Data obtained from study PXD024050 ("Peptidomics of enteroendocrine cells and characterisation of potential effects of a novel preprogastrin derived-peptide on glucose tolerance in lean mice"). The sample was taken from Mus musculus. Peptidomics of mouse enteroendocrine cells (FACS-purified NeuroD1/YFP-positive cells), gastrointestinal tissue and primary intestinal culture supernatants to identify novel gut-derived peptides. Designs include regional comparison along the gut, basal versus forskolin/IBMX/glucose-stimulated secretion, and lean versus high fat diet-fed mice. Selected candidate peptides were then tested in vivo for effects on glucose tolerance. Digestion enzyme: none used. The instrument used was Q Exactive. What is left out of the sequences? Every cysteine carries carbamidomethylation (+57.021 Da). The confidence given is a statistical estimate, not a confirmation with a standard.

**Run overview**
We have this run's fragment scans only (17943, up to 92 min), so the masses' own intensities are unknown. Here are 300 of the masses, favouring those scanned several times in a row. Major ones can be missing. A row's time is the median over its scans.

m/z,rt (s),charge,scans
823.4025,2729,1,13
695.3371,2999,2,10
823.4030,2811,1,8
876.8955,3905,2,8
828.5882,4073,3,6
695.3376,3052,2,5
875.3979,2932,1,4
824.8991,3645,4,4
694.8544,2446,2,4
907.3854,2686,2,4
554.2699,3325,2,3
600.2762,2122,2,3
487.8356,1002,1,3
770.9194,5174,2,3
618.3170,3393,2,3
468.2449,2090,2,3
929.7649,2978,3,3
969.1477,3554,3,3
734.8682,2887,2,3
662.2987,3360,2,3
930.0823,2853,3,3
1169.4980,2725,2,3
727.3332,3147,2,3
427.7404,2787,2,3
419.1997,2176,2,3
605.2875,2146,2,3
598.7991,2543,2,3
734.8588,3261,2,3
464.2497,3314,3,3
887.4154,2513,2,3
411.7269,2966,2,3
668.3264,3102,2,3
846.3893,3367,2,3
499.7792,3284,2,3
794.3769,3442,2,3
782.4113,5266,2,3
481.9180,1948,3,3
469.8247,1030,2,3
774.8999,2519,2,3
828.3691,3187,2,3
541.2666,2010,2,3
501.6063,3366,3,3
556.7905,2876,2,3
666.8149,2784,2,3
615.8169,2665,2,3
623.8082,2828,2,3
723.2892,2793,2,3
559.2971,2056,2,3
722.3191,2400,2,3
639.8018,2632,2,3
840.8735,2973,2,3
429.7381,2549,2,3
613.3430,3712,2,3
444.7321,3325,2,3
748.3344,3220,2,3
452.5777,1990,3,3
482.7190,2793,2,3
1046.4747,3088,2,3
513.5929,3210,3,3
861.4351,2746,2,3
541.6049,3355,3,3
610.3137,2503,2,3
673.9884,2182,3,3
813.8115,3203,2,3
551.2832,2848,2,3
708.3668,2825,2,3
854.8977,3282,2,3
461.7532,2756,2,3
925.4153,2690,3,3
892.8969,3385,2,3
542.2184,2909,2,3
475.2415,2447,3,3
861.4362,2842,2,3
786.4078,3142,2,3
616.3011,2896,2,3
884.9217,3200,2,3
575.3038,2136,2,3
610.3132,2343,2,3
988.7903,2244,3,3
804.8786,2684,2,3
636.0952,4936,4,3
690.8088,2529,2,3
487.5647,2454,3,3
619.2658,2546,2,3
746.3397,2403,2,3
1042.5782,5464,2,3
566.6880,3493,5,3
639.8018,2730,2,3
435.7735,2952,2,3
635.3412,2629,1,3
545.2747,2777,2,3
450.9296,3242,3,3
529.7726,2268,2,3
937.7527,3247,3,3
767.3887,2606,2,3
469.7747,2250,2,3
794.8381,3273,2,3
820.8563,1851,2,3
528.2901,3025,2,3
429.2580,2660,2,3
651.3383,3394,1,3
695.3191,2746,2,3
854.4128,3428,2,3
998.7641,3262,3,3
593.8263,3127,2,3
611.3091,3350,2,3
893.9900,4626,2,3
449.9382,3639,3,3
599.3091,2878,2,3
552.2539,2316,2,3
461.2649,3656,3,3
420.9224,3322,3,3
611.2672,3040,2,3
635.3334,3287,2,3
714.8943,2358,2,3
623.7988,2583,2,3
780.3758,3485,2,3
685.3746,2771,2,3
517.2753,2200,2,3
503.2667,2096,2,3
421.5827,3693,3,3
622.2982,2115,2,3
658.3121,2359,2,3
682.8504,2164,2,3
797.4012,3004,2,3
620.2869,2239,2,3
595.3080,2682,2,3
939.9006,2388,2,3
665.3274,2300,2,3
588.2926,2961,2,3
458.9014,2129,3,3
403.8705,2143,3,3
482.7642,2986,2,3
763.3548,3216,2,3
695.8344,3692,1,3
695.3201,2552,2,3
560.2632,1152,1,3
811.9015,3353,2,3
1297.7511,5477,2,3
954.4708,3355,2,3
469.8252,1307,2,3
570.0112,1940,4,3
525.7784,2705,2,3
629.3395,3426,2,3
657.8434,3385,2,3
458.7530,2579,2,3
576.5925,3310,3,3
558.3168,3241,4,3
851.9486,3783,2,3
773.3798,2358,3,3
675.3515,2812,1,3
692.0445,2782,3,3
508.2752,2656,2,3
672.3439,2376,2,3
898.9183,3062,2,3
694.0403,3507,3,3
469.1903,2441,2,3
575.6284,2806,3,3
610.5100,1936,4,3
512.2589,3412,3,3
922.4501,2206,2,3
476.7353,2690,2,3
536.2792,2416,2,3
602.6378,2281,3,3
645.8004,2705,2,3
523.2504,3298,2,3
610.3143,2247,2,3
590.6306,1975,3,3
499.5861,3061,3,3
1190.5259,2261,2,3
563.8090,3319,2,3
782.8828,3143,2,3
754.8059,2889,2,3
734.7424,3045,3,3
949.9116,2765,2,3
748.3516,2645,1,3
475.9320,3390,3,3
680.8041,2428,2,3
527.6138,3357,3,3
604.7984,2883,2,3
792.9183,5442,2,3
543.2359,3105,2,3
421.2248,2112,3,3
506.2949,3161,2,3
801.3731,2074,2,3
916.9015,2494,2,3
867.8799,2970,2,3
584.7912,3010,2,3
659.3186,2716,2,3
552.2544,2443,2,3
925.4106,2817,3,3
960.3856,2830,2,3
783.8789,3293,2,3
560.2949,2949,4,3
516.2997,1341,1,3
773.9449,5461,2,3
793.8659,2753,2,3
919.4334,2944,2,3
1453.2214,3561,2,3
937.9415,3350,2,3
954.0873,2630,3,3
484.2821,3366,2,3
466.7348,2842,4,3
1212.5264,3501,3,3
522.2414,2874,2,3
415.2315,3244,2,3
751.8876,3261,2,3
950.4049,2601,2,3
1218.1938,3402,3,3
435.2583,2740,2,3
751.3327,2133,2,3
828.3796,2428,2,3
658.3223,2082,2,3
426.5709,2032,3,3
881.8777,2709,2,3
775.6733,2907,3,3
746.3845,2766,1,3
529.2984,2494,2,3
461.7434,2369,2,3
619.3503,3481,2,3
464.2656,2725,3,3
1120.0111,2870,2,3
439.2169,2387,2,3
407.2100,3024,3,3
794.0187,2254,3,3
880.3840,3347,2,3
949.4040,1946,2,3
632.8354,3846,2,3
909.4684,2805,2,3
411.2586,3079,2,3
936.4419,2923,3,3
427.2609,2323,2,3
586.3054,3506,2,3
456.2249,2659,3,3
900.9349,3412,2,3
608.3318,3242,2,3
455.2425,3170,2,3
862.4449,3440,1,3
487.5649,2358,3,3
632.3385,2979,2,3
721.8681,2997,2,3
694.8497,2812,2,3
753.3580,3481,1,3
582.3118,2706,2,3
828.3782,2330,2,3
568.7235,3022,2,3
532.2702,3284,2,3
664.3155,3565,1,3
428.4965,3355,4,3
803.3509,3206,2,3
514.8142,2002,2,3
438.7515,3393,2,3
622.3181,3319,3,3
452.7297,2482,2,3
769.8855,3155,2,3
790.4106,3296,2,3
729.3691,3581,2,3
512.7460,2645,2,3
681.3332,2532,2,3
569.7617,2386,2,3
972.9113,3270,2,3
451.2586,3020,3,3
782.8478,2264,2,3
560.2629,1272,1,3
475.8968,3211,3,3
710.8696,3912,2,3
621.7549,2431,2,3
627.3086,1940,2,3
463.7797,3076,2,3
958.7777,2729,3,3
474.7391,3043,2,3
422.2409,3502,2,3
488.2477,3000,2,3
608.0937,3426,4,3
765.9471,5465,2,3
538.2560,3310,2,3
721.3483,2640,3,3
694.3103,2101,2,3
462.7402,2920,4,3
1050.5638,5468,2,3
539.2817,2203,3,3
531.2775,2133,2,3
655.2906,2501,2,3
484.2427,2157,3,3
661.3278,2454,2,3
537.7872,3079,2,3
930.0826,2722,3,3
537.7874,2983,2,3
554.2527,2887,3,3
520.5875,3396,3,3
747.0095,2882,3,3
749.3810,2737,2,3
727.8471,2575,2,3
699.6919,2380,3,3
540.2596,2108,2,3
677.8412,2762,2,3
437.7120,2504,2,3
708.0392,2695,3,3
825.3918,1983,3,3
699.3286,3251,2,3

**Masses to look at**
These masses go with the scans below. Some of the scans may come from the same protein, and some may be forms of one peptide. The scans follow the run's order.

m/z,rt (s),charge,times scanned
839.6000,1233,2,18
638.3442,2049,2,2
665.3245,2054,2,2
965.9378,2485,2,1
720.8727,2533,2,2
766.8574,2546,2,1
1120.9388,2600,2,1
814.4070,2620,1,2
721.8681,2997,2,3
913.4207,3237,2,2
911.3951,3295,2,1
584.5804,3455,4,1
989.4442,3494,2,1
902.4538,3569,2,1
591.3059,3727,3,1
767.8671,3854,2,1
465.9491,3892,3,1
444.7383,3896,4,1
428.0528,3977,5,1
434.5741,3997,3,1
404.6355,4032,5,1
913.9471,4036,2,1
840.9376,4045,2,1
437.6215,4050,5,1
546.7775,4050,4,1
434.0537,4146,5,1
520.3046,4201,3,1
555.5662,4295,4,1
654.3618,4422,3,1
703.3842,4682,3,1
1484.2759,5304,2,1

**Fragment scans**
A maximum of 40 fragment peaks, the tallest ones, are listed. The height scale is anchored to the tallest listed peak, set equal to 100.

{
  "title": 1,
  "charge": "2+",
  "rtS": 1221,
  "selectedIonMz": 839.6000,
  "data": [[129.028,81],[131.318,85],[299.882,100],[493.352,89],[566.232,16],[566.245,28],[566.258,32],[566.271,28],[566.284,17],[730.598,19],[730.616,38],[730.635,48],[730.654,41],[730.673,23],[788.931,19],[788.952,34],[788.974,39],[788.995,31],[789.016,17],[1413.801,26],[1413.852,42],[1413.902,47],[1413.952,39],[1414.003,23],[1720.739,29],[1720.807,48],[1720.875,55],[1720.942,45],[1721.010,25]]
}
Top hit: not identified

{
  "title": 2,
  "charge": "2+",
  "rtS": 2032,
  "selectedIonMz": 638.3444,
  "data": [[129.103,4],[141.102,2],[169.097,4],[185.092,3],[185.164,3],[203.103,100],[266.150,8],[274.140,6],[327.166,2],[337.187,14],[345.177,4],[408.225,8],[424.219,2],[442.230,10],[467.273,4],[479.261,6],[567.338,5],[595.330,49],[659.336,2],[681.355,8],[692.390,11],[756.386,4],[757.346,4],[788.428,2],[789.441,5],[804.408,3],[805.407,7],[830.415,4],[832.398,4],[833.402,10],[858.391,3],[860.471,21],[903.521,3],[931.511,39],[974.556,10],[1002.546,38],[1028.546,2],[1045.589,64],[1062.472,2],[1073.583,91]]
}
Top hit: RAPAAQPPAAAAPS - firm, 99%
Matched peaks:
- 203.103: y2
- 1073.583: b12
- 1045.589: a12
- 595.330: b6
- 931.511: b10
- 1002.546: b11
- 860.471: b9
- 337.187: int(PPAA)
- 974.556: a11
- 408.225: int(PPAAA)
- 681.355: y8
- 266.150: int(PPA)
- 274.140: y3
- 479.261: int(PPAAAA)
- 789.441: b8
- 567.338: a6
- 169.097: int(AP)
- 345.177: y4
- 467.273: b5
- 185.092: y2-H2O
- 903.521: a10
- 327.166: y4-H2O
- 141.102: int(AP-CO)

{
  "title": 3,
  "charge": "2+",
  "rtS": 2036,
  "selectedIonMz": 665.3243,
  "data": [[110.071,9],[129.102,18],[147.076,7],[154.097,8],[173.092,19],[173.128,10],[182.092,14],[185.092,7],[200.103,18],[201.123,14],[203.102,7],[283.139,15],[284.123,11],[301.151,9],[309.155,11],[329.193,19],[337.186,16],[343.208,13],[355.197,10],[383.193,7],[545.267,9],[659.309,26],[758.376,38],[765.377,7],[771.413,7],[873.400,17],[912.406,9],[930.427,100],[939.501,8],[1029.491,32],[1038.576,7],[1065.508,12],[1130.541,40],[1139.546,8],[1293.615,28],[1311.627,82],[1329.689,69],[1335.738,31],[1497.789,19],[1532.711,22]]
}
Top hit: QATVGDVNTDRPG - firm, 99%
Matched peaks:
- 930.427: y9
- 1130.541: y11
- 758.376: y7
- 1029.491: y10
- 659.309: y6
- 329.193: y3
- 173.092: y2
- 200.103: b2
- 873.400: y8
- 283.139: b3-H2O
- 201.123: int(TV)
- 182.092: b2-H2O
- 284.123: b3-NH3
- 173.128: int(TV-CO)
- 545.267: y5
- 301.151: b3
- 1139.546: b11-H2O
- 383.193: b4-NH3

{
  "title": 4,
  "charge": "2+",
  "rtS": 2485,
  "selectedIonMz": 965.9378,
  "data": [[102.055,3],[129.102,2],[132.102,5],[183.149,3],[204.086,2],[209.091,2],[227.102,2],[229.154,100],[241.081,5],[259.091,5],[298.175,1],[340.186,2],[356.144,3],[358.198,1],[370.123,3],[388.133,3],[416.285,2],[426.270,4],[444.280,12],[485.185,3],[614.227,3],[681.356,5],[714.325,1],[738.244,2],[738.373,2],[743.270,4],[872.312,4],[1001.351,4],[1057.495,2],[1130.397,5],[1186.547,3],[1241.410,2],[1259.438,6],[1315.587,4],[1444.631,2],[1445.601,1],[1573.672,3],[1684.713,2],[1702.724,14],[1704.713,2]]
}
Top hit: KTTIPEEEEEEEEEPI - firm, 99%
Matched peaks:
- 229.154: y2
- 1702.724: b14
- 444.280: b4
- 132.102: y1
- 259.091: int(EE)
- 241.081: int(EE-H2O)
- 426.270: b4-H2O
- 1315.587: b11
- 743.270: int(PEEEEE)
- 1573.672: b13
- 485.185: int(PEEE)
- 614.227: int(PEEEE)
- 102.055: immonium E
- 356.144: int(PEE)
- 1186.547: b10
- 370.123: int(EEE-H2O)
- 388.133: int(EEE)
- 209.091: int(PE-H2O)
- 416.285: a4
- 227.102: int(PE)
- 340.186: y3-H2O
- 1684.713: b14-H2O
- 1057.495: b9
- 1444.631: b12
- 358.198: y3

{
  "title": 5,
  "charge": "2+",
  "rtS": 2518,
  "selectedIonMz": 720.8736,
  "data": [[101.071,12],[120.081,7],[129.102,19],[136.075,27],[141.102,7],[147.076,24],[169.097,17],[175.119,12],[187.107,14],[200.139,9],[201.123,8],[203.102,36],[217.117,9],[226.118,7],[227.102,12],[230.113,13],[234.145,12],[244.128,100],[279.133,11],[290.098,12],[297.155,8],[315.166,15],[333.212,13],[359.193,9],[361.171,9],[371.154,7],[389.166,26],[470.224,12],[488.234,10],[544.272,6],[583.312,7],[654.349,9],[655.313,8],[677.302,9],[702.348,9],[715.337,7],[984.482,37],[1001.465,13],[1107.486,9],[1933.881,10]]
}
Top hit: SVTQQPGSEVIAPQ - good, 90%
Matched peaks:
- 244.128: y2
- 147.076: y1
- 169.097: b2-H2O
- 315.166: y3
- 187.107: b2
- 470.224: int(PGSEV)
- 101.071: immonium Q
- 227.102: y2-NH3
- 297.155: y3-H2O
- 371.154: int(PGSE)
- 226.118: y2-H2O
- 583.312: int(PGSEVI)
- 544.272: b5

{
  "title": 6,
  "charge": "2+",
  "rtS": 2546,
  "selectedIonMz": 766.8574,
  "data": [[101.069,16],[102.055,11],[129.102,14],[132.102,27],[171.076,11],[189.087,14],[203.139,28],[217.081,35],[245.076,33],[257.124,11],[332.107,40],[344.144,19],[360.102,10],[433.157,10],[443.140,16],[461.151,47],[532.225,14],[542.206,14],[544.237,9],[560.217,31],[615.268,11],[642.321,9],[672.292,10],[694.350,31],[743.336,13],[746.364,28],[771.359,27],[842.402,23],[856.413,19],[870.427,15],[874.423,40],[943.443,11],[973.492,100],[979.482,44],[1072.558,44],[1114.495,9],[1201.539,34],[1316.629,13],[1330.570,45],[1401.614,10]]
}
Top hit: TDDEVVQREEEAI - firm, 99%
Matched peaks:
- 973.492: y8
- 461.151: b4
- 1330.570: b11
- 1072.558: y9
- 332.107: b3
- 874.423: y7
- 217.081: b2
- 1201.539: b10
- 245.076: int(DE)
- 560.217: b5
- 203.139: y2
- 746.364: y6
- 132.102: y1
- 856.413: y7-H2O
- 344.144: int(DEV)
- 443.140: b4-H2O
- 101.069: immonium Q
- 532.225: a5
- 189.087: a2
- 542.206: b5-H2O
- 1316.629: y11
- 943.443: b8
- 102.055: immonium E
- 1401.614: b12
- 433.157: a4
- 360.102: int(DDE)
- 544.237: int(REEE)

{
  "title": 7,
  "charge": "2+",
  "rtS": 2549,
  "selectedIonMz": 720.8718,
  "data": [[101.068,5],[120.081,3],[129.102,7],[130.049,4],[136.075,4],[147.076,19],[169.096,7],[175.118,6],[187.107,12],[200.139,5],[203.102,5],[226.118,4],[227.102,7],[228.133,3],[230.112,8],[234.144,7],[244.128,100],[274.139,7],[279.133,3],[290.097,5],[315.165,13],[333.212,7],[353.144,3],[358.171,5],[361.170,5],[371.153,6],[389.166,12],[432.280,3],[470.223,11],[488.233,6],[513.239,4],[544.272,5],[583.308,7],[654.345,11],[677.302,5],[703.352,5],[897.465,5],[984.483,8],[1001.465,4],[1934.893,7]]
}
The same precursor as scan 5. Recurring here: scan 5's b2, b5, y1, y2 and y3.
Top hit: SVTQQPGSEVIAPQ - good, 90%
Matched peaks:
- 244.128: y2
- 147.076: y1
- 315.165: y3
- 187.107: b2
- 470.223: int(PGSEV)
- 230.112: int(TQ)
- 583.308: int(PGSEVI)
- 227.102: y2-NH3
- 169.096: b2-H2O
- 371.153: int(PGSE)
- 544.272: b5
- 358.171: int(TQQ)
- 897.465: y9
- 226.118: y2-H2O
- 130.049: y1-NH3

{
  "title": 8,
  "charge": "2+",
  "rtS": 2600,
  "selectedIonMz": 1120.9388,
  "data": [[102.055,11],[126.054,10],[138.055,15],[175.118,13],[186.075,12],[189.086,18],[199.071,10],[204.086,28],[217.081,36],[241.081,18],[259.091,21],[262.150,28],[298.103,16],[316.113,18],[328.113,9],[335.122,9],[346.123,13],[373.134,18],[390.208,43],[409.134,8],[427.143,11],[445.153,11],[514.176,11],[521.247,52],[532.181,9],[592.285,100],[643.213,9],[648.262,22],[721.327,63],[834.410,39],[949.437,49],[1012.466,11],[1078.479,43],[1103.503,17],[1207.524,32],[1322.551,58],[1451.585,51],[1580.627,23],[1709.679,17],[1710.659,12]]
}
Top hit: SEEGEEEEDEEDLEAMQSR - firm, 99%
Matched peaks:
- 592.285: y5
- 721.327: y6
- 1322.551: y11
- 521.247: y4
- 1451.585: y12
- 949.437: y8
- 390.208: y3
- 1078.479: y9
- 834.410: y7
- 217.081: b2
- 1207.524: y10
- 262.150: y2
- 1580.627: y13
- 259.091: int(EE)
- 241.081: int(EE-H2O)
- 316.113: int(EEG)
- 189.086: a2
- 1709.679: y14
- 298.103: int(EEG-H2O)
- 175.118: y1
- 346.123: b3
- 514.176: b5-H2O
- 102.055: immonium E
- 445.153: int(EEGE)
- 199.071: b2-H2O
- 643.213: b6-H2O
- 532.181: b5
- 328.113: b3-H2O

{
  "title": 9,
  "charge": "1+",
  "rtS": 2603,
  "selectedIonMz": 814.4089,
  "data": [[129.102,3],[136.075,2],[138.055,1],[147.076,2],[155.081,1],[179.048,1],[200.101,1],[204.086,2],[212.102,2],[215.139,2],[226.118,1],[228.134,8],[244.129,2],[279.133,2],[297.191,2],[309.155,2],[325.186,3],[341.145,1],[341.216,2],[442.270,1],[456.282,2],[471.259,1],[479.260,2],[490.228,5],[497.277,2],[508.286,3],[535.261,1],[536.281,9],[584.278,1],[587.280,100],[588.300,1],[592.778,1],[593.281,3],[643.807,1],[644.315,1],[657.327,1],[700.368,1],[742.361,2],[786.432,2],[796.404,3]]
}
Top hit: GGIPPGGPY - firm, 98%
Matched peaks:
- 587.280: y6
- 536.281: b7
- 228.134: b3
- 490.228: y5
- 325.186: b4
- 508.286: a7
- 309.155: int(PPGG)
- 479.260: b6
- 212.102: int(PGG)
- 136.075: immonium Y
- 297.191: a4
- 279.133: y2
- 700.368: y7
- 155.081: int(PG)

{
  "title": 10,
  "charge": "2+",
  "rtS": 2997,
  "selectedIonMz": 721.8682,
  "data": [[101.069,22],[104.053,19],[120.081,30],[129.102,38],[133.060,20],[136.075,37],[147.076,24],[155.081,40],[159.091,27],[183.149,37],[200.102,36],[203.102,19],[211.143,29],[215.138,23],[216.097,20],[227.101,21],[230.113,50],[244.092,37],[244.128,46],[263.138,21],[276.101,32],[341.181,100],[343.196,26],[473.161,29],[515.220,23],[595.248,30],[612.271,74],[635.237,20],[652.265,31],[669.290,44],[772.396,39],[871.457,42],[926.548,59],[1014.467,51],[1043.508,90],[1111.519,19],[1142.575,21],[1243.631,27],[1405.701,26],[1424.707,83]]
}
Compared with scan 3, this peptide measures about 113.09 Da heavier. Shared peaks include that scan's b2. Moved by the same mass: scan 3's y6 to 772.396 (y7 here), y7 to 871.457 (y8 here), y9 to 1043.508 (y10 here), y10 to 1142.575 (y11 here), y11 to 1243.631 (y12 here).
Top hit: QATVGDVNTDRPGL - good, 90%
Matched peaks:
- 1043.508: y10
- 871.457: y8
- 772.396: y7
- 200.102: b2
- 1243.631: y12
- 101.069: a1
- 1142.575: y11

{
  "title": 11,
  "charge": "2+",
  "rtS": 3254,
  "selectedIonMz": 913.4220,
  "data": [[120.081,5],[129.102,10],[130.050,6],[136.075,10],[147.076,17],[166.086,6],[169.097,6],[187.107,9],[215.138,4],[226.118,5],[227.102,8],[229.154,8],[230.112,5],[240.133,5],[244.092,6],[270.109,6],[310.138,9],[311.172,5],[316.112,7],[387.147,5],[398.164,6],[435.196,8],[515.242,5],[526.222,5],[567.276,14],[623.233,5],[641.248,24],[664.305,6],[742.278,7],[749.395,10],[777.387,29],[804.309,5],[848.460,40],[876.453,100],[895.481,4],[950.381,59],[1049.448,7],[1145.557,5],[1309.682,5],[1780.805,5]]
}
Top hit: RYDGATIVPGDQGADYQ - good, 90%
Matched peaks:
- 876.453: b8
- 950.381: y9
- 848.460: a8
- 777.387: b7
- 147.076: y1
- 749.395: a7
- 136.075: immonium Y
- 310.138: y2
- 435.196: b3
- 1049.448: y10
- 664.305: b6
- 398.164: int(PGDQ)
- 270.109: int(PGD)
- 244.092: int(DQ)
- 130.050: y1-NH3
- 526.222: int(PGDQGA)
- 1145.557: b11
- 230.112: int(GAT)
- 215.138: int(TI)

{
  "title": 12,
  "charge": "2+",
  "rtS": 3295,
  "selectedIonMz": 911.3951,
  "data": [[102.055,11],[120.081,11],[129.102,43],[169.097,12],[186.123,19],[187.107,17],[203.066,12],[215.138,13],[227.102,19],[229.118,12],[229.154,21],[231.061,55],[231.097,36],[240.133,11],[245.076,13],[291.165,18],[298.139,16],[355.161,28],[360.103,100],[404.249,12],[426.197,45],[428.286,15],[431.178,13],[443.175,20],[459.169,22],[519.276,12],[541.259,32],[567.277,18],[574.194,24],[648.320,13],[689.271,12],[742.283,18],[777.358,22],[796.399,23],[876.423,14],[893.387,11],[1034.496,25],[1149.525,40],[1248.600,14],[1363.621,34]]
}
Top hit: DDEVDVDGTVEEDLGKS - firm, 99%
Matched peaks:
- 360.103: b3
- 231.061: b2
- 1149.525: y11
- 1363.621: y13
- 1034.496: y10
- 574.194: b5
- 777.358: y7
- 459.169: b4
- 186.123: int(GK)
- 291.165: y3
- 1248.600: y12
- 876.423: y8
- 245.076: int(DE)
- 648.320: y6
- 431.178: a4
- 229.118: int(EV)
- 519.276: y5
- 203.066: a2
- 404.249: y4
- 102.055: immonium E

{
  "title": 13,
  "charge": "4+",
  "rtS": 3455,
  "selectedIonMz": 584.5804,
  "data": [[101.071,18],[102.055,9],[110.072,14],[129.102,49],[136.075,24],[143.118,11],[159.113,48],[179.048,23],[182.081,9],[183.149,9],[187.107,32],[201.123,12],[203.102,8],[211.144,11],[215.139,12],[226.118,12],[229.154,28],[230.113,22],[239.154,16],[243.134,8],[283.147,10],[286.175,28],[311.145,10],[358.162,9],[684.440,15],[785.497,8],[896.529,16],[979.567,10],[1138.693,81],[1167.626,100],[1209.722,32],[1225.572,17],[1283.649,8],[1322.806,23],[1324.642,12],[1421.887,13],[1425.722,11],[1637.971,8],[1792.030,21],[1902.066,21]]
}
Against scan 5, the neutral mass is about 894.56 Da heavier. Recurring here: that scan's b2. Shifted by that mass: that scan's y2 to 1138.693 (y10 here), y3 to 1209.722 (y11 here).
Top hit: SVTQQPGSEVIAPQKTPAQLKK - good, 90%
Matched peaks:
- 1138.693: y10
- 129.102: y1-H2O
- 159.113: a2
- 1209.722: y11
- 187.107: b2
- 1322.806: y12
- 1902.066: y18-H2O
- 1792.030: y17
- 101.071: immonium Q
- 896.529: y17 2+
- 684.440: y6
- 1421.887: y13
- 102.055: immonium E
- 785.497: y7
- 1637.971: y15

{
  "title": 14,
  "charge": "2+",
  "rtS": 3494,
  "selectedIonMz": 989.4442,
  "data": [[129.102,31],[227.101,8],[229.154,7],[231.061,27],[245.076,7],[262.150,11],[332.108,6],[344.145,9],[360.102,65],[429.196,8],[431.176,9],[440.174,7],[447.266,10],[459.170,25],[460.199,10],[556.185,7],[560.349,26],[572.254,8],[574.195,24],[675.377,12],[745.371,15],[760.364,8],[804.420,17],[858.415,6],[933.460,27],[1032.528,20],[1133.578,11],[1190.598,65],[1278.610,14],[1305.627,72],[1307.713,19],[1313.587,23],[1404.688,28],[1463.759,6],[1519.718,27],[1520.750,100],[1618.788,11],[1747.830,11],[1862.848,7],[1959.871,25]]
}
Relative to scan 12, this peptide measures about 156.10 Da heavier. The peaks in common include scan 12's b2, b3, b4 and b5. Shifted by that mass: scan 12's y3 to 447.266 (y4 here), y4 to 560.349 (y5 here), y5 to 675.377 (y6 here), y6 to 804.420 (y7 here), y7 to 933.460 (y8 here).
Top hit: DDEVDVDGTVEEDLGKSR - firm, 99%
Matched peaks:
- 1305.627: y12
- 360.102: b3
- 1190.598: y11
- 1404.688: y13
- 231.061: b2
- 933.460: y8
- 1519.718: y14
- 560.349: y5
- 459.170: b4
- 574.195: b5
- 1032.528: y9
- 804.420: y7
- 675.377: y6
- 1618.788: y15
- 262.150: y2
- 1747.830: y16
- 1133.578: y10
- 447.266: y4
- 431.176: a4
- 344.145: int(DEV)
- 760.364: y14 2+
- 429.196: int(VDVD)
- 556.185: b5-H2O
- 1862.848: y17
- 245.076: int(DE)
- 332.108: a3

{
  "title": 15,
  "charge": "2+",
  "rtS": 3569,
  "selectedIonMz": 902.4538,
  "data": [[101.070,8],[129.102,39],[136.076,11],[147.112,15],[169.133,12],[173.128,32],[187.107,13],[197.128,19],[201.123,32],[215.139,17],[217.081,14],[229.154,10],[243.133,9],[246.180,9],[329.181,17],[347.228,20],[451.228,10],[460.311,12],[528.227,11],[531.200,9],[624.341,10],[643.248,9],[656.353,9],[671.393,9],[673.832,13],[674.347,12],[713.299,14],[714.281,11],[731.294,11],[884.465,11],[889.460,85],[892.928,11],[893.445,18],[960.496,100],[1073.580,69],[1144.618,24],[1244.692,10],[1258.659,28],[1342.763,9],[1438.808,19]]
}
Top hit: SLTDENALAGNEELTVK - firm, 99%
Matched peaks:
- 960.496: y9
- 889.460: y8
- 1073.580: y10
- 129.102: y1-H2O
- 173.128: a2
- 201.123: b2
- 1258.659: y12
- 1144.618: y11
- 347.228: y3
- 197.128: int(LT-H2O)
- 893.445: p-H2O 2+
- 215.139: int(LT)
- 147.112: y1
- 217.081: int(TD)
- 460.311: y4
- 528.227: b5-H2O
- 229.154: y2-NH3
- 243.133: int(EL)
- 246.180: y2

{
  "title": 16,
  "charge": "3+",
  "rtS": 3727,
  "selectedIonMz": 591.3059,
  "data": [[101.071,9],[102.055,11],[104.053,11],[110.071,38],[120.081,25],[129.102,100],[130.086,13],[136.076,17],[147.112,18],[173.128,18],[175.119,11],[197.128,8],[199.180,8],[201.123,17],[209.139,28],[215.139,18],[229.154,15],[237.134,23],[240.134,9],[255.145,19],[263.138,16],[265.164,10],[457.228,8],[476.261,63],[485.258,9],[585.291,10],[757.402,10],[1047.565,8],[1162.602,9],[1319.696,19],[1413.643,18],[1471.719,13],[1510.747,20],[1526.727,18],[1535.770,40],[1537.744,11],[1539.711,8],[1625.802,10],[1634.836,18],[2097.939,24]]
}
Top hit: HVTDTGVGMTREELVK - good, 90%
Matched peaks:
- 129.102: y1-H2O
- 1535.770: y14
- 110.071: immonium H
- 209.139: a2
- 237.134: b2
- 1319.696: y12
- 1526.727: b14
- 1413.643: b13
- 147.112: y1
- 1634.836: y15
- 229.154: y2-NH3
- 130.086: y1-NH3
- 102.055: immonium E
- 104.053: immonium M
- 1625.802: b15

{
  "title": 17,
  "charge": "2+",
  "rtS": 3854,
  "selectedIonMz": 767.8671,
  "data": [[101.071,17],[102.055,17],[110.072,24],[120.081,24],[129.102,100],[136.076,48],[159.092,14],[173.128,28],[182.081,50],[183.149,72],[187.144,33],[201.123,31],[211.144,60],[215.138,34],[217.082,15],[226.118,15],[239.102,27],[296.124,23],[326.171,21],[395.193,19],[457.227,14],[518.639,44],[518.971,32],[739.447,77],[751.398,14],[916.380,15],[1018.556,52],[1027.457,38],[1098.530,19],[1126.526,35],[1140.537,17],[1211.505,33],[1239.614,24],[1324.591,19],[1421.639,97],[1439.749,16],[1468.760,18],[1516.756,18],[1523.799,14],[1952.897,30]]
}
Top hit: LPLDDDDDKIVGGY - firm, 99%
Matched peaks:
- 1421.639: y13
- 183.149: a2
- 211.144: b2
- 182.081: y1
- 136.076: immonium Y
- 1027.457: b9
- 1211.505: y11
- 239.102: y2
- 1239.614: b11
- 296.124: y3
- 326.171: int(PLD)
- 395.193: y4
- 1324.591: y12
- 1140.537: b10
- 751.398: y7

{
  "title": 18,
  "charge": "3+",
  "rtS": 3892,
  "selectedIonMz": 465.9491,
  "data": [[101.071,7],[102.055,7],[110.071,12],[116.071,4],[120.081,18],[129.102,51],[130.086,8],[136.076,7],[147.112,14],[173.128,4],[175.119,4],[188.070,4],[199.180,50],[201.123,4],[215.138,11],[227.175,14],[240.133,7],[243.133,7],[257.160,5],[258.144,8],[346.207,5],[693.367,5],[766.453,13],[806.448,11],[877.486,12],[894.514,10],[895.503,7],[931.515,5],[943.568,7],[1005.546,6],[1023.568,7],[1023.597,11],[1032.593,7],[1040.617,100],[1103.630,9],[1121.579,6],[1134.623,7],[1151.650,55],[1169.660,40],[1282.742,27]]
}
Top hit: IIEPSLRQLAQK - firm, 99%
Matched peaks:
- 1040.617: y9
- 1151.650: y10-H2O
- 129.102: y1-H2O
- 199.180: a2
- 1169.660: y10
- 1282.742: y11
- 147.112: y1
- 227.175: b2
- 215.138: int(IE-CO)
- 1023.597: y9-NH3
- 258.144: y2-NH3
- 130.086: y1-NH3
- 101.071: immonium Q
- 102.055: immonium E
- 943.568: y8
- 243.133: int(IE)
- 257.160: y2-H2O
- 346.207: y3
- 201.123: int(SL)
- 173.128: int(SL-CO)

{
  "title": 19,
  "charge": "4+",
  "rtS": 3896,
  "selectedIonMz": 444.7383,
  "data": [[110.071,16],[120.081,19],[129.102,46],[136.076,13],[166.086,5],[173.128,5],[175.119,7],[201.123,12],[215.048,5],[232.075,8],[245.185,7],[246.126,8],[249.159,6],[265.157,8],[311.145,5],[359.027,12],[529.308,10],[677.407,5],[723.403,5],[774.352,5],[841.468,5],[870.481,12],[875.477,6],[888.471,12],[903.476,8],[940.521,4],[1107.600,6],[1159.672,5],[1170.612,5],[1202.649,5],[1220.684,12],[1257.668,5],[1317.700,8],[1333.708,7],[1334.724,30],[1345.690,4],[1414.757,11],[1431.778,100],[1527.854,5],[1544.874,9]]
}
Top hit: ACLPNLERVGHPKER - firm, 99%
Matched peaks:
- 1431.778: y12
- 1334.724: y11
- 110.071: immonium H
- 1220.684: y10
- 888.471: p 2+
- 1414.757: y12-NH3
- 529.308: y4
- 1544.874: y13
- 232.075: b2
- 1317.700: y11-NH3
- 265.157: y4 2+
- 175.119: y1
- 1107.600: y9

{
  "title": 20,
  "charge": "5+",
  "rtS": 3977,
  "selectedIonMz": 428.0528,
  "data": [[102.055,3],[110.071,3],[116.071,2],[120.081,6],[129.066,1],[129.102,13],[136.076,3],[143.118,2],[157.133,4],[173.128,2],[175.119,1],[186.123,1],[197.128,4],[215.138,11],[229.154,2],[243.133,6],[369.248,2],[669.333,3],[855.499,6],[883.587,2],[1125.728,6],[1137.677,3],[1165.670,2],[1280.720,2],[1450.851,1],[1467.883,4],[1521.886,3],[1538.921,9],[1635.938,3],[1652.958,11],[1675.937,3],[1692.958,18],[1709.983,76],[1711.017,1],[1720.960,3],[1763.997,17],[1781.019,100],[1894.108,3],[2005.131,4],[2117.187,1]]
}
Top hit: LELAGNAARDNKKTRIIPR - firm, 99%
Matched peaks:
- 1781.019: y16
- 1709.983: y15
- 1692.958: y15-NH3
- 1763.997: y16-NH3
- 215.138: a2
- 1652.958: y14
- 1538.921: y13
- 855.499: y15 2+
- 243.133: b2
- 1125.728: y9
- 1467.883: y12
- 2005.131: y18-H2O
- 1635.938: y14-NH3
- 1521.886: y13-NH3
- 102.055: immonium E
- 1894.108: y17
- 883.587: y7
- 175.119: y1
- 1450.851: y12-NH3
- 129.066: int(AG)

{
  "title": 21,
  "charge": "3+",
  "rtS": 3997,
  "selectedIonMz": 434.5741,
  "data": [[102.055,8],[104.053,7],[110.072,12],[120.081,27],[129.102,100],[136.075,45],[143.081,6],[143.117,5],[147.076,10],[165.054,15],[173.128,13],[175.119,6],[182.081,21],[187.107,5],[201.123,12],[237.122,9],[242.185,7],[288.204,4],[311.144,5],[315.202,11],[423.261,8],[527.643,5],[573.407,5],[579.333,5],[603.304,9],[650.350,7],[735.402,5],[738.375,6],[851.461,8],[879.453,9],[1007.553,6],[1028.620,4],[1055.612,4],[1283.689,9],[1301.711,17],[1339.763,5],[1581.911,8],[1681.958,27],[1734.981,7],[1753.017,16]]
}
Top hit: GSKKSDYIKLY - firm, 99%
Matched peaks:
- 136.075: immonium Y
- 182.081: y1
- 1301.711: p
- 879.453: b8
- 603.304: b6
- 423.261: y3
- 851.461: a8
- 1007.553: b9
- 579.333: y9 2+

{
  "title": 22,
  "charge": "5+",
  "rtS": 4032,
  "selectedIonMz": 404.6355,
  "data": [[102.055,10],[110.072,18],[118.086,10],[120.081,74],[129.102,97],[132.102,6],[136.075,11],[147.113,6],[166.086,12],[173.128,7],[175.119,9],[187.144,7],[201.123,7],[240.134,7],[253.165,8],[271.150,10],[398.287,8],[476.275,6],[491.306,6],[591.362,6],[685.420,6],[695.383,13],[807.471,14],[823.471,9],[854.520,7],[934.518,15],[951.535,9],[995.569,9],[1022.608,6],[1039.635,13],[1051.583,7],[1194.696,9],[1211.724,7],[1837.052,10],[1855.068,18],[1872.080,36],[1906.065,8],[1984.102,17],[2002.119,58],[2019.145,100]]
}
Top hit: LRKQAEKNVEKKICKF - good, 90%
Matched peaks:
- 2019.145: p
- 120.081: immonium F
- 934.518: y7-H2O
- 695.383: y5
- 166.086: y1
- 102.055: immonium E
- 1837.052: b15-NH3
- 951.535: b8-NH3
- 1906.065: y15
- 253.165: b2-NH3
- 398.287: b3
- 854.520: b7
- 1051.583: y8
- 476.275: b8-NH3 2+

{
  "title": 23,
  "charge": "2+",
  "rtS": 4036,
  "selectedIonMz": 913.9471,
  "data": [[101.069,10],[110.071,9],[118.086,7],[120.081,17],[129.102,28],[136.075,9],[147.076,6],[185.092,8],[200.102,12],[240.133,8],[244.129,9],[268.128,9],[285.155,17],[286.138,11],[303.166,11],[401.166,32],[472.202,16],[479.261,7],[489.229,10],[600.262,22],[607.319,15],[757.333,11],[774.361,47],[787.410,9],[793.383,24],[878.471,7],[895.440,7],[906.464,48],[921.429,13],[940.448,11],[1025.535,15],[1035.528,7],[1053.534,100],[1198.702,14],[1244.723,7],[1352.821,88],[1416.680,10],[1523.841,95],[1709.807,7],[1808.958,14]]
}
Top hit: LLDHQGELFPSTDAQGV - firm, 99%
Matched peaks:
- 1053.534: b9
- 906.464: b8
- 774.361: y8
- 401.166: int(PSTD)
- 793.383: b7
- 600.262: int(PSTDAQ)
- 120.081: immonium F
- 285.155: y3-H2O
- 472.202: y5-NH3
- 607.319: b5
- 1025.535: a9
- 921.429: y9
- 200.102: int(AQ)
- 286.138: y3-NH3
- 757.333: y8-NH3
- 303.166: y3
- 489.229: y5
- 110.071: immonium H
- 185.092: int(PS)
- 1035.528: b9-H2O
- 878.471: a8
- 1709.807: b16
- 479.261: b4
- 118.086: y1

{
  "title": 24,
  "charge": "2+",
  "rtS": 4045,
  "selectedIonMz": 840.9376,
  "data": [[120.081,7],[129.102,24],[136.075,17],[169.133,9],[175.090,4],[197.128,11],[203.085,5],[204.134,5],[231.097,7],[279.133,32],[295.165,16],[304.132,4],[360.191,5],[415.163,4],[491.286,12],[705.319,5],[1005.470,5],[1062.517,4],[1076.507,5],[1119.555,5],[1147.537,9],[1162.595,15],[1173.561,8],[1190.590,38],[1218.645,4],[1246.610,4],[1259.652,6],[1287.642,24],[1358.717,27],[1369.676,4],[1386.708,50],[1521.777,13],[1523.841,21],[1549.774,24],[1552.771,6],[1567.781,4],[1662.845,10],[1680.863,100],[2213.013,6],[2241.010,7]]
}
Top hit: KGNYSERVGAGAPVYL - firm, 99%
Matched peaks:
- 1680.863: p
- 1386.708: b14
- 1190.590: b12
- 1358.717: a14
- 1549.774: b15
- 1287.642: b13
- 136.075: immonium Y
- 295.165: y2
- 1162.595: a12
- 1521.777: a15
- 491.286: y4
- 1173.561: b12-NH3
- 1259.652: a13
- 1552.771: y15
- 1119.555: b11
- 360.191: int(PVY)
- 1369.676: b14-NH3
- 1218.645: y12

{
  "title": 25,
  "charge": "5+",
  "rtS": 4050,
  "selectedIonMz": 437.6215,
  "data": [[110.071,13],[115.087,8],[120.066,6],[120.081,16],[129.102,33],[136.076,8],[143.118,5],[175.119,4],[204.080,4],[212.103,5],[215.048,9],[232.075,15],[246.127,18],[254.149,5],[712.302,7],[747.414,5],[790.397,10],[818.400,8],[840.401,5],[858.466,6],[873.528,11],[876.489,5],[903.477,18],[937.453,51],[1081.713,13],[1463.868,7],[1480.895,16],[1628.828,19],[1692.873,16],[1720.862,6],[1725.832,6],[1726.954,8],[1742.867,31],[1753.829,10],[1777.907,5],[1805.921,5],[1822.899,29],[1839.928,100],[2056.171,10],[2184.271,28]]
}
Against scan 19, the neutral mass is about 408.15 Da heavier. Shared peaks include scan 19's b2. Shifted by that mass: that scan's y4 to 937.453 (y7 here), y10 to 1628.828 (y13 here), y11 to 1742.867 (y14 here), y12 to 1839.928 (y15 here).
Top hit: ACLPNLERVGHPKERCFT - good, 90%
Matched peaks:
- 1839.928: y15
- 937.453: y7
- 1742.867: y14
- 1822.899: y15-NH3
- 1628.828: y13
- 120.081: immonium F
- 232.075: b2
- 110.071: immonium H
- 818.400: int(PKERCF)
- 712.302: y5
- 1725.832: y14-NH3
- 120.066: y1
- 840.401: y6
- 212.103: int(PN)
- 204.080: a2

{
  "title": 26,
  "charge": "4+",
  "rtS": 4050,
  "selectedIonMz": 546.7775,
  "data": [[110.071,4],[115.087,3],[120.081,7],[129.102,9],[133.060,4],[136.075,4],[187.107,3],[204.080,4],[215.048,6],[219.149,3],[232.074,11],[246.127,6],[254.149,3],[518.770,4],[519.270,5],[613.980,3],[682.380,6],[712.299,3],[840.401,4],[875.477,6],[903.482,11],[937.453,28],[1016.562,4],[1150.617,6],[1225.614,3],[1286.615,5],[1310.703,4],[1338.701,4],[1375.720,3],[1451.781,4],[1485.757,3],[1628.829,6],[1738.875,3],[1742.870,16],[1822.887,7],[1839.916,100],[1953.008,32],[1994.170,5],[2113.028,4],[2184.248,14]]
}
The same neutral mass as scan 25, at another charge and at about the same time. Recurring here: that scan's b2, y5, y6, y7, y13, y14 and y15.
Top hit: ACLPNLERVGHPKERCFT - good, 90%
Matched peaks:
- 1839.916: y15
- 1953.008: y16
- 937.453: y7
- 1742.870: y14
- 232.074: b2
- 120.081: immonium F
- 1822.887: y15-NH3
- 1628.829: y13
- 519.270: b9-NH3 2+ M+1
- 518.770: b9-NH3 2+
- 110.071: immonium H
- 2113.028: y17
- 840.401: y6
- 204.080: a2
- 613.980: y15 3+
- 712.299: y5

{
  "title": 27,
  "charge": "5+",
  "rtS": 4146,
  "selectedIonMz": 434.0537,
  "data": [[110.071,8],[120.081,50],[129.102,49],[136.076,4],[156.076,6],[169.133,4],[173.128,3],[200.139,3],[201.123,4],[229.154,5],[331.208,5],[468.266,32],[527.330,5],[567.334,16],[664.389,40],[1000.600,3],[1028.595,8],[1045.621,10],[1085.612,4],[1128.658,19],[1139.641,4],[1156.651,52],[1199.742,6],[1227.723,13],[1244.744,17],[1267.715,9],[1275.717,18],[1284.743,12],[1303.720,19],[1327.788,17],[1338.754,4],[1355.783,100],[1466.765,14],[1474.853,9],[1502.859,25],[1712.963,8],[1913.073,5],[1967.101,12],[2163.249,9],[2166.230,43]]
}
Top hit: AKAKTRSSRAGLQFPVGRVH - good, 90%
Matched peaks:
- 1355.783: b13
- 120.081: immonium F
- 2166.230: p
- 664.389: y6
- 468.266: y4
- 1502.859: b14
- 1327.788: a13
- 567.334: y5
- 1227.723: b12
- 1967.101: y18
- 1474.853: a14
- 110.071: immonium H
- 156.076: y1
- 1338.754: b13-NH3
- 200.139: b2

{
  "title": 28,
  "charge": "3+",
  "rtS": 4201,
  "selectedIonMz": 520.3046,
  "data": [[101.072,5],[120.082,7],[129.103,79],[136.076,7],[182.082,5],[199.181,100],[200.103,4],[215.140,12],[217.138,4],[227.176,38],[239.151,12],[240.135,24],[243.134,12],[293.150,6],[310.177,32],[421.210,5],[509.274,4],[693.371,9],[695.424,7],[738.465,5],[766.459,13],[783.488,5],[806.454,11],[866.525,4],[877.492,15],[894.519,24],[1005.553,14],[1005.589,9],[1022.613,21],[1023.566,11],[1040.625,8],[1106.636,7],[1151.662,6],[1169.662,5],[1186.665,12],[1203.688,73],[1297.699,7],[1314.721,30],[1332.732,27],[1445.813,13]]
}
Compared with scan 18, the neutral mass is about 163.07 Da heavier. The peaks in common include scan 18's b2. Shifted by that mass: that scan's y1 to 310.177 (y2 here), y3 to 509.274 (y4 here), y8 to 1106.636 (y9 here), y9 to 1203.688 (y10 here), y10 to 1332.732 (y11 here).
Top hit: IIEPSLRQLAQKY - firm, 99%
Matched peaks:
- 199.181: a2
- 1203.688: y10
- 227.176: b2
- 310.177: y2
- 1314.721: y11-H2O
- 1332.732: y11
- 1445.813: y12
- 1186.665: y10-NH3
- 215.140: int(IE-CO)
- 243.134: int(IE)
- 695.424: int(PSLRQL)
- 1106.636: y9
- 136.076: immonium Y
- 293.150: y2-NH3
- 421.210: y3-NH3
- 101.072: immonium Q
- 182.082: y1
- 200.103: int(AQ)
- 509.274: y4

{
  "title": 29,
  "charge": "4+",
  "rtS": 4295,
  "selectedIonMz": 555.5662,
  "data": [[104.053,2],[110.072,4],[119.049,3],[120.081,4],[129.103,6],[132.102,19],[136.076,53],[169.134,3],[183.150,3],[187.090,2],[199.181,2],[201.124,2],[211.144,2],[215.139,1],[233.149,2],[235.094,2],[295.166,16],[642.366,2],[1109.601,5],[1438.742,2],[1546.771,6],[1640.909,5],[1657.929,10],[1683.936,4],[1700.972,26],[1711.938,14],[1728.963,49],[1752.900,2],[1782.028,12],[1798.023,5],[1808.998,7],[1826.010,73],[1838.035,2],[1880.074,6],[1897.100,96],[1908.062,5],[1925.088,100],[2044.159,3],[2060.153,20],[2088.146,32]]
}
Relative to scan 24, the neutral mass is about 538.38 Da heavier. The peaks in common include that scan's y2. Moved by the same mass: that scan's b11 to 1657.929 (b15 here), b12 to 1728.963 (b16 here), b13 to 1826.010 (b17 here), b14 to 1925.088 (b18 here), b15 to 2088.146 (b19 here).
Top hit: RLLRKGNYSERVGAGAPVYL - good, 90%
Matched peaks:
- 1925.088: b18
- 1897.100: a18
- 1826.010: b17
- 136.076: immonium Y
- 1728.963: b16
- 2088.146: b19
- 1700.972: a16
- 2060.153: a19
- 132.102: y1
- 295.166: y2
- 1711.938: b16-NH3
- 1657.929: b15
- 1808.998: b17-NH3
- 1908.062: b18-NH3
- 1798.023: a17
- 1640.909: b15-NH3
- 642.366: b18 3+

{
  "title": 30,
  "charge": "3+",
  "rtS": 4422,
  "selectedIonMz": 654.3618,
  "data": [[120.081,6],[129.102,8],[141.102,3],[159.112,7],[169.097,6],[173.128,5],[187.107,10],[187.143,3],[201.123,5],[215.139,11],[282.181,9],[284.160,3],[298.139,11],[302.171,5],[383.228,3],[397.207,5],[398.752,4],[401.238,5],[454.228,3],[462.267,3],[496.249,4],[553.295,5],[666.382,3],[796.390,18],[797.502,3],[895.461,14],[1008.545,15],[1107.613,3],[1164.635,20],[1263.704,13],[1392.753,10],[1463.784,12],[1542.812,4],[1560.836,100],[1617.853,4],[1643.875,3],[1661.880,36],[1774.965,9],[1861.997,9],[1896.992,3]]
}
Top hit: VSITPAEVGVLVGKDRSSF - firm, 99%
Matched peaks:
- 1560.836: y15
- 1661.880: y16
- 1164.635: y11
- 796.390: y7
- 1008.545: y9
- 895.461: y8
- 1263.704: y12
- 1463.784: y14
- 215.139: int(IT)
- 298.139: int(PAE)
- 187.107: b2
- 1392.753: y13
- 282.181: b3-H2O
- 1861.997: y18
- 1774.965: y17
- 159.112: a2
- 169.097: b2-H2O
- 120.081: immonium F
- 173.128: int(SI-CO)
- 401.238: b4
- 302.171: int(SIT)
- 553.295: int(PAEVGV)
- 397.207: int(PAEV)
- 201.123: int(SI)
- 496.249: y4
- 1542.812: y15-H2O
- 187.143: int(IT-CO)
- 1107.613: y10
- 454.228: int(PAEVG)
- 284.160: int(SIT-H2O)
- 383.228: b4-H2O
- 1643.875: y16-H2O

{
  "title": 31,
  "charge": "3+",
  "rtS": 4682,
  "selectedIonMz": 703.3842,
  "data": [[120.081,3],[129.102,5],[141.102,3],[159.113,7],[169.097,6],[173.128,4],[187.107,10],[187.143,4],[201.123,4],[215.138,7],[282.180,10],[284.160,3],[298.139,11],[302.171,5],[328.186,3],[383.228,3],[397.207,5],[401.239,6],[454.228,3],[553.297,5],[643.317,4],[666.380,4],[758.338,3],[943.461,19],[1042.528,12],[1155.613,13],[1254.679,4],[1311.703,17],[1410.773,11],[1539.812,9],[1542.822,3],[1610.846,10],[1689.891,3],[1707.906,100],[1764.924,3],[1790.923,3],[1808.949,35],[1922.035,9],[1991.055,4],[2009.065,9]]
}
Against scan 30, this peptide measures about 147.07 Da heavier. Recurring here: scan 30's b2 and b4. Moved by the same mass: that scan's y4 to 643.317 (y5 here), y7 to 943.461 (y8 here), y8 to 1042.528 (y9 here), y9 to 1155.613 (y10 here), y10 to 1254.679 (y11 here).
Top hit: VSITPAEVGVLVGKDRSSFF - firm, 99%
Matched peaks:
- 1707.906: y16
- 1808.949: y17
- 943.461: y8
- 1311.703: y12
- 1155.613: y10
- 1042.528: y9
- 298.139: int(PAE)
- 1410.773: y13
- 282.180: b3-H2O
- 1610.846: y15
- 187.107: b2
- 2009.065: y19
- 1922.035: y18
- 1539.812: y14
- 215.138: int(IT)
- 159.113: a2
- 169.097: b2-H2O
- 401.239: b4
- 397.207: int(PAEV)
- 302.171: int(SIT)
- 553.297: int(PAEVGV)
- 643.317: y5
- 201.123: int(SI)
- 173.128: int(SI-CO)
- 1254.679: y11
- 1991.055: y19-H2O
- 187.143: int(IT-CO)
- 1689.891: y16-H2O
- 120.081: immonium F
- 383.228: b4-H2O
- 454.228: int(PAEVG)
- 284.160: int(SIT-H2O)
- 758.338: y6

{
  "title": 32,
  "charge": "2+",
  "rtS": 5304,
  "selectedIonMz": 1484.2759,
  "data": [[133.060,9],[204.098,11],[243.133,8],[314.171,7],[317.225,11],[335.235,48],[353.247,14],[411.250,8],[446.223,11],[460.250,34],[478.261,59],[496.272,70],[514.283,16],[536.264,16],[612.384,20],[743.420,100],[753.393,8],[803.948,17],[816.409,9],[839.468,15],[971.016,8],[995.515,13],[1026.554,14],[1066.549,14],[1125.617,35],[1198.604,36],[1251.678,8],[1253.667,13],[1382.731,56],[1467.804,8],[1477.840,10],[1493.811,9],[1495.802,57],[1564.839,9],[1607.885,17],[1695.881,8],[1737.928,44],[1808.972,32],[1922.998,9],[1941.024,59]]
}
Top hit: unknown

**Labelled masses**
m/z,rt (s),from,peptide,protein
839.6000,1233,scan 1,unknown,-
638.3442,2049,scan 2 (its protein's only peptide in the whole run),RAPAAQPPAAAAPS,Chchd2 (rests on one peptide)
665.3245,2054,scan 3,QATVGDVNTDRPG,Dbi
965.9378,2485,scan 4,KTTIPEEEEEEEEEPI,Lmnb1
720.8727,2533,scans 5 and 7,SVTQQPGSEVIAPQ,Vars1
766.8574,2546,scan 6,TDDEVVQREEEAI,Hsp90b1
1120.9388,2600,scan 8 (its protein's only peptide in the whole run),SEEGEEEEDEEDLEAMQSR,Chmp3 (rests on one peptide)
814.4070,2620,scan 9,GGIPPGGPY,Pef1
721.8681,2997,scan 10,QATVGDVNTDRPGL,Dbi
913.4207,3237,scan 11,RYDGATIVPGDQGADYQ,Cotl1
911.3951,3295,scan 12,DDEVDVDGTVEEDLGKS,Hsp90b1
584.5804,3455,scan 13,SVTQQPGSEVIAPQKTPAQLKK,Vars1
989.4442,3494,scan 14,DDEVDVDGTVEEDLGKSR,Hsp90b1
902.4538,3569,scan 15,SLTDENALAGNEELTVK,Hsp90b1
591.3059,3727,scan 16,HVTDTGVGMTREELVK,Hsp90b1
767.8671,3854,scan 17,LPLDDDDDKIVGGY,Prss3b
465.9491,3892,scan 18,IIEPSLRQLAQK,Uba52
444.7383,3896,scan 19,ACLPNLERVGHPKER,Cyb5r3
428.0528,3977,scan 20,LELAGNAARDNKKTRIIPR,H2ac4 (or a close relative)
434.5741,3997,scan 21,GSKKSDYIKLY,Hsp90b1
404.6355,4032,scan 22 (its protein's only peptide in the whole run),LRKQAEKNVEKKICKF,Rpl13a (rests on one peptide)
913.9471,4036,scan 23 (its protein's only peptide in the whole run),LLDHQGELFPSTDAQGV,Arhgap1 (rests on one peptide)
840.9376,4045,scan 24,KGNYSERVGAGAPVYL,H2ac4 (or a close relative)
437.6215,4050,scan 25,ACLPNLERVGHPKERCFT,Cyb5r3
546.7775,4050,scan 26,ACLPNLERVGHPKERCFT,Cyb5r3
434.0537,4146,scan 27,AKAKTRSSRAGLQFPVGRVH,H2ac4 (or a close relative)
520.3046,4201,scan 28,IIEPSLRQLAQKY,Uba52
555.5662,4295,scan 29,RLLRKGNYSERVGAGAPVYL,H2ac4 (or a close relative)
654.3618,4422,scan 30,VSITPAEVGVLVGKDRSSF,Pfn1
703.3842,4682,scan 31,VSITPAEVGVLVGKDRSSFF,Pfn1
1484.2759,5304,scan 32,unknown,-

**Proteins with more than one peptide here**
- Scans 3 and 10: 2 peptides of Acyl-CoA-binding protein (Dbi, P31786). These scans cover residues 34-47 of its 87 residues.
- Scans 5, 7 and 13: 2 peptides of Valine--tRNA ligase (Vars1, Q9Z1Q9). These scans cover residues 215-236 of its 1263 residues.
- Scans 6, 12, 14, 15, 16 and 21: 6 peptides of Endoplasmin (Hsp90b1, P08113). These scans cover residues 22-39, 44-56, 119-135, 146-161 and 402-412 of its 802 residues.
- Scans 18 and 28: 2 peptides of Ubiquitin-ribosomal protein eL40 fusion protein (Uba52, P62984). These scans cover residues 77-89 of its 128 residues.
- Scans 19, 25 and 26: 2 peptides of NADH-cytochrome b5 reductase 3 (Cyb5r3, Q9DCN2). These scans cover residues 283-300 of its 301 residues.
- Scans 20, 24, 27 and 29: 4 peptides of Histone H2A type 1-B (H2ac4, C0HKE1). These scans cover residues 13-52 and 64-82 of its 130 residues. Each could also come from a close relative.
- Scans 30 and 31: 2 peptides of Profilin-1 (Pfn1, P62962). These scans cover residues 41-60 of its 140 residues.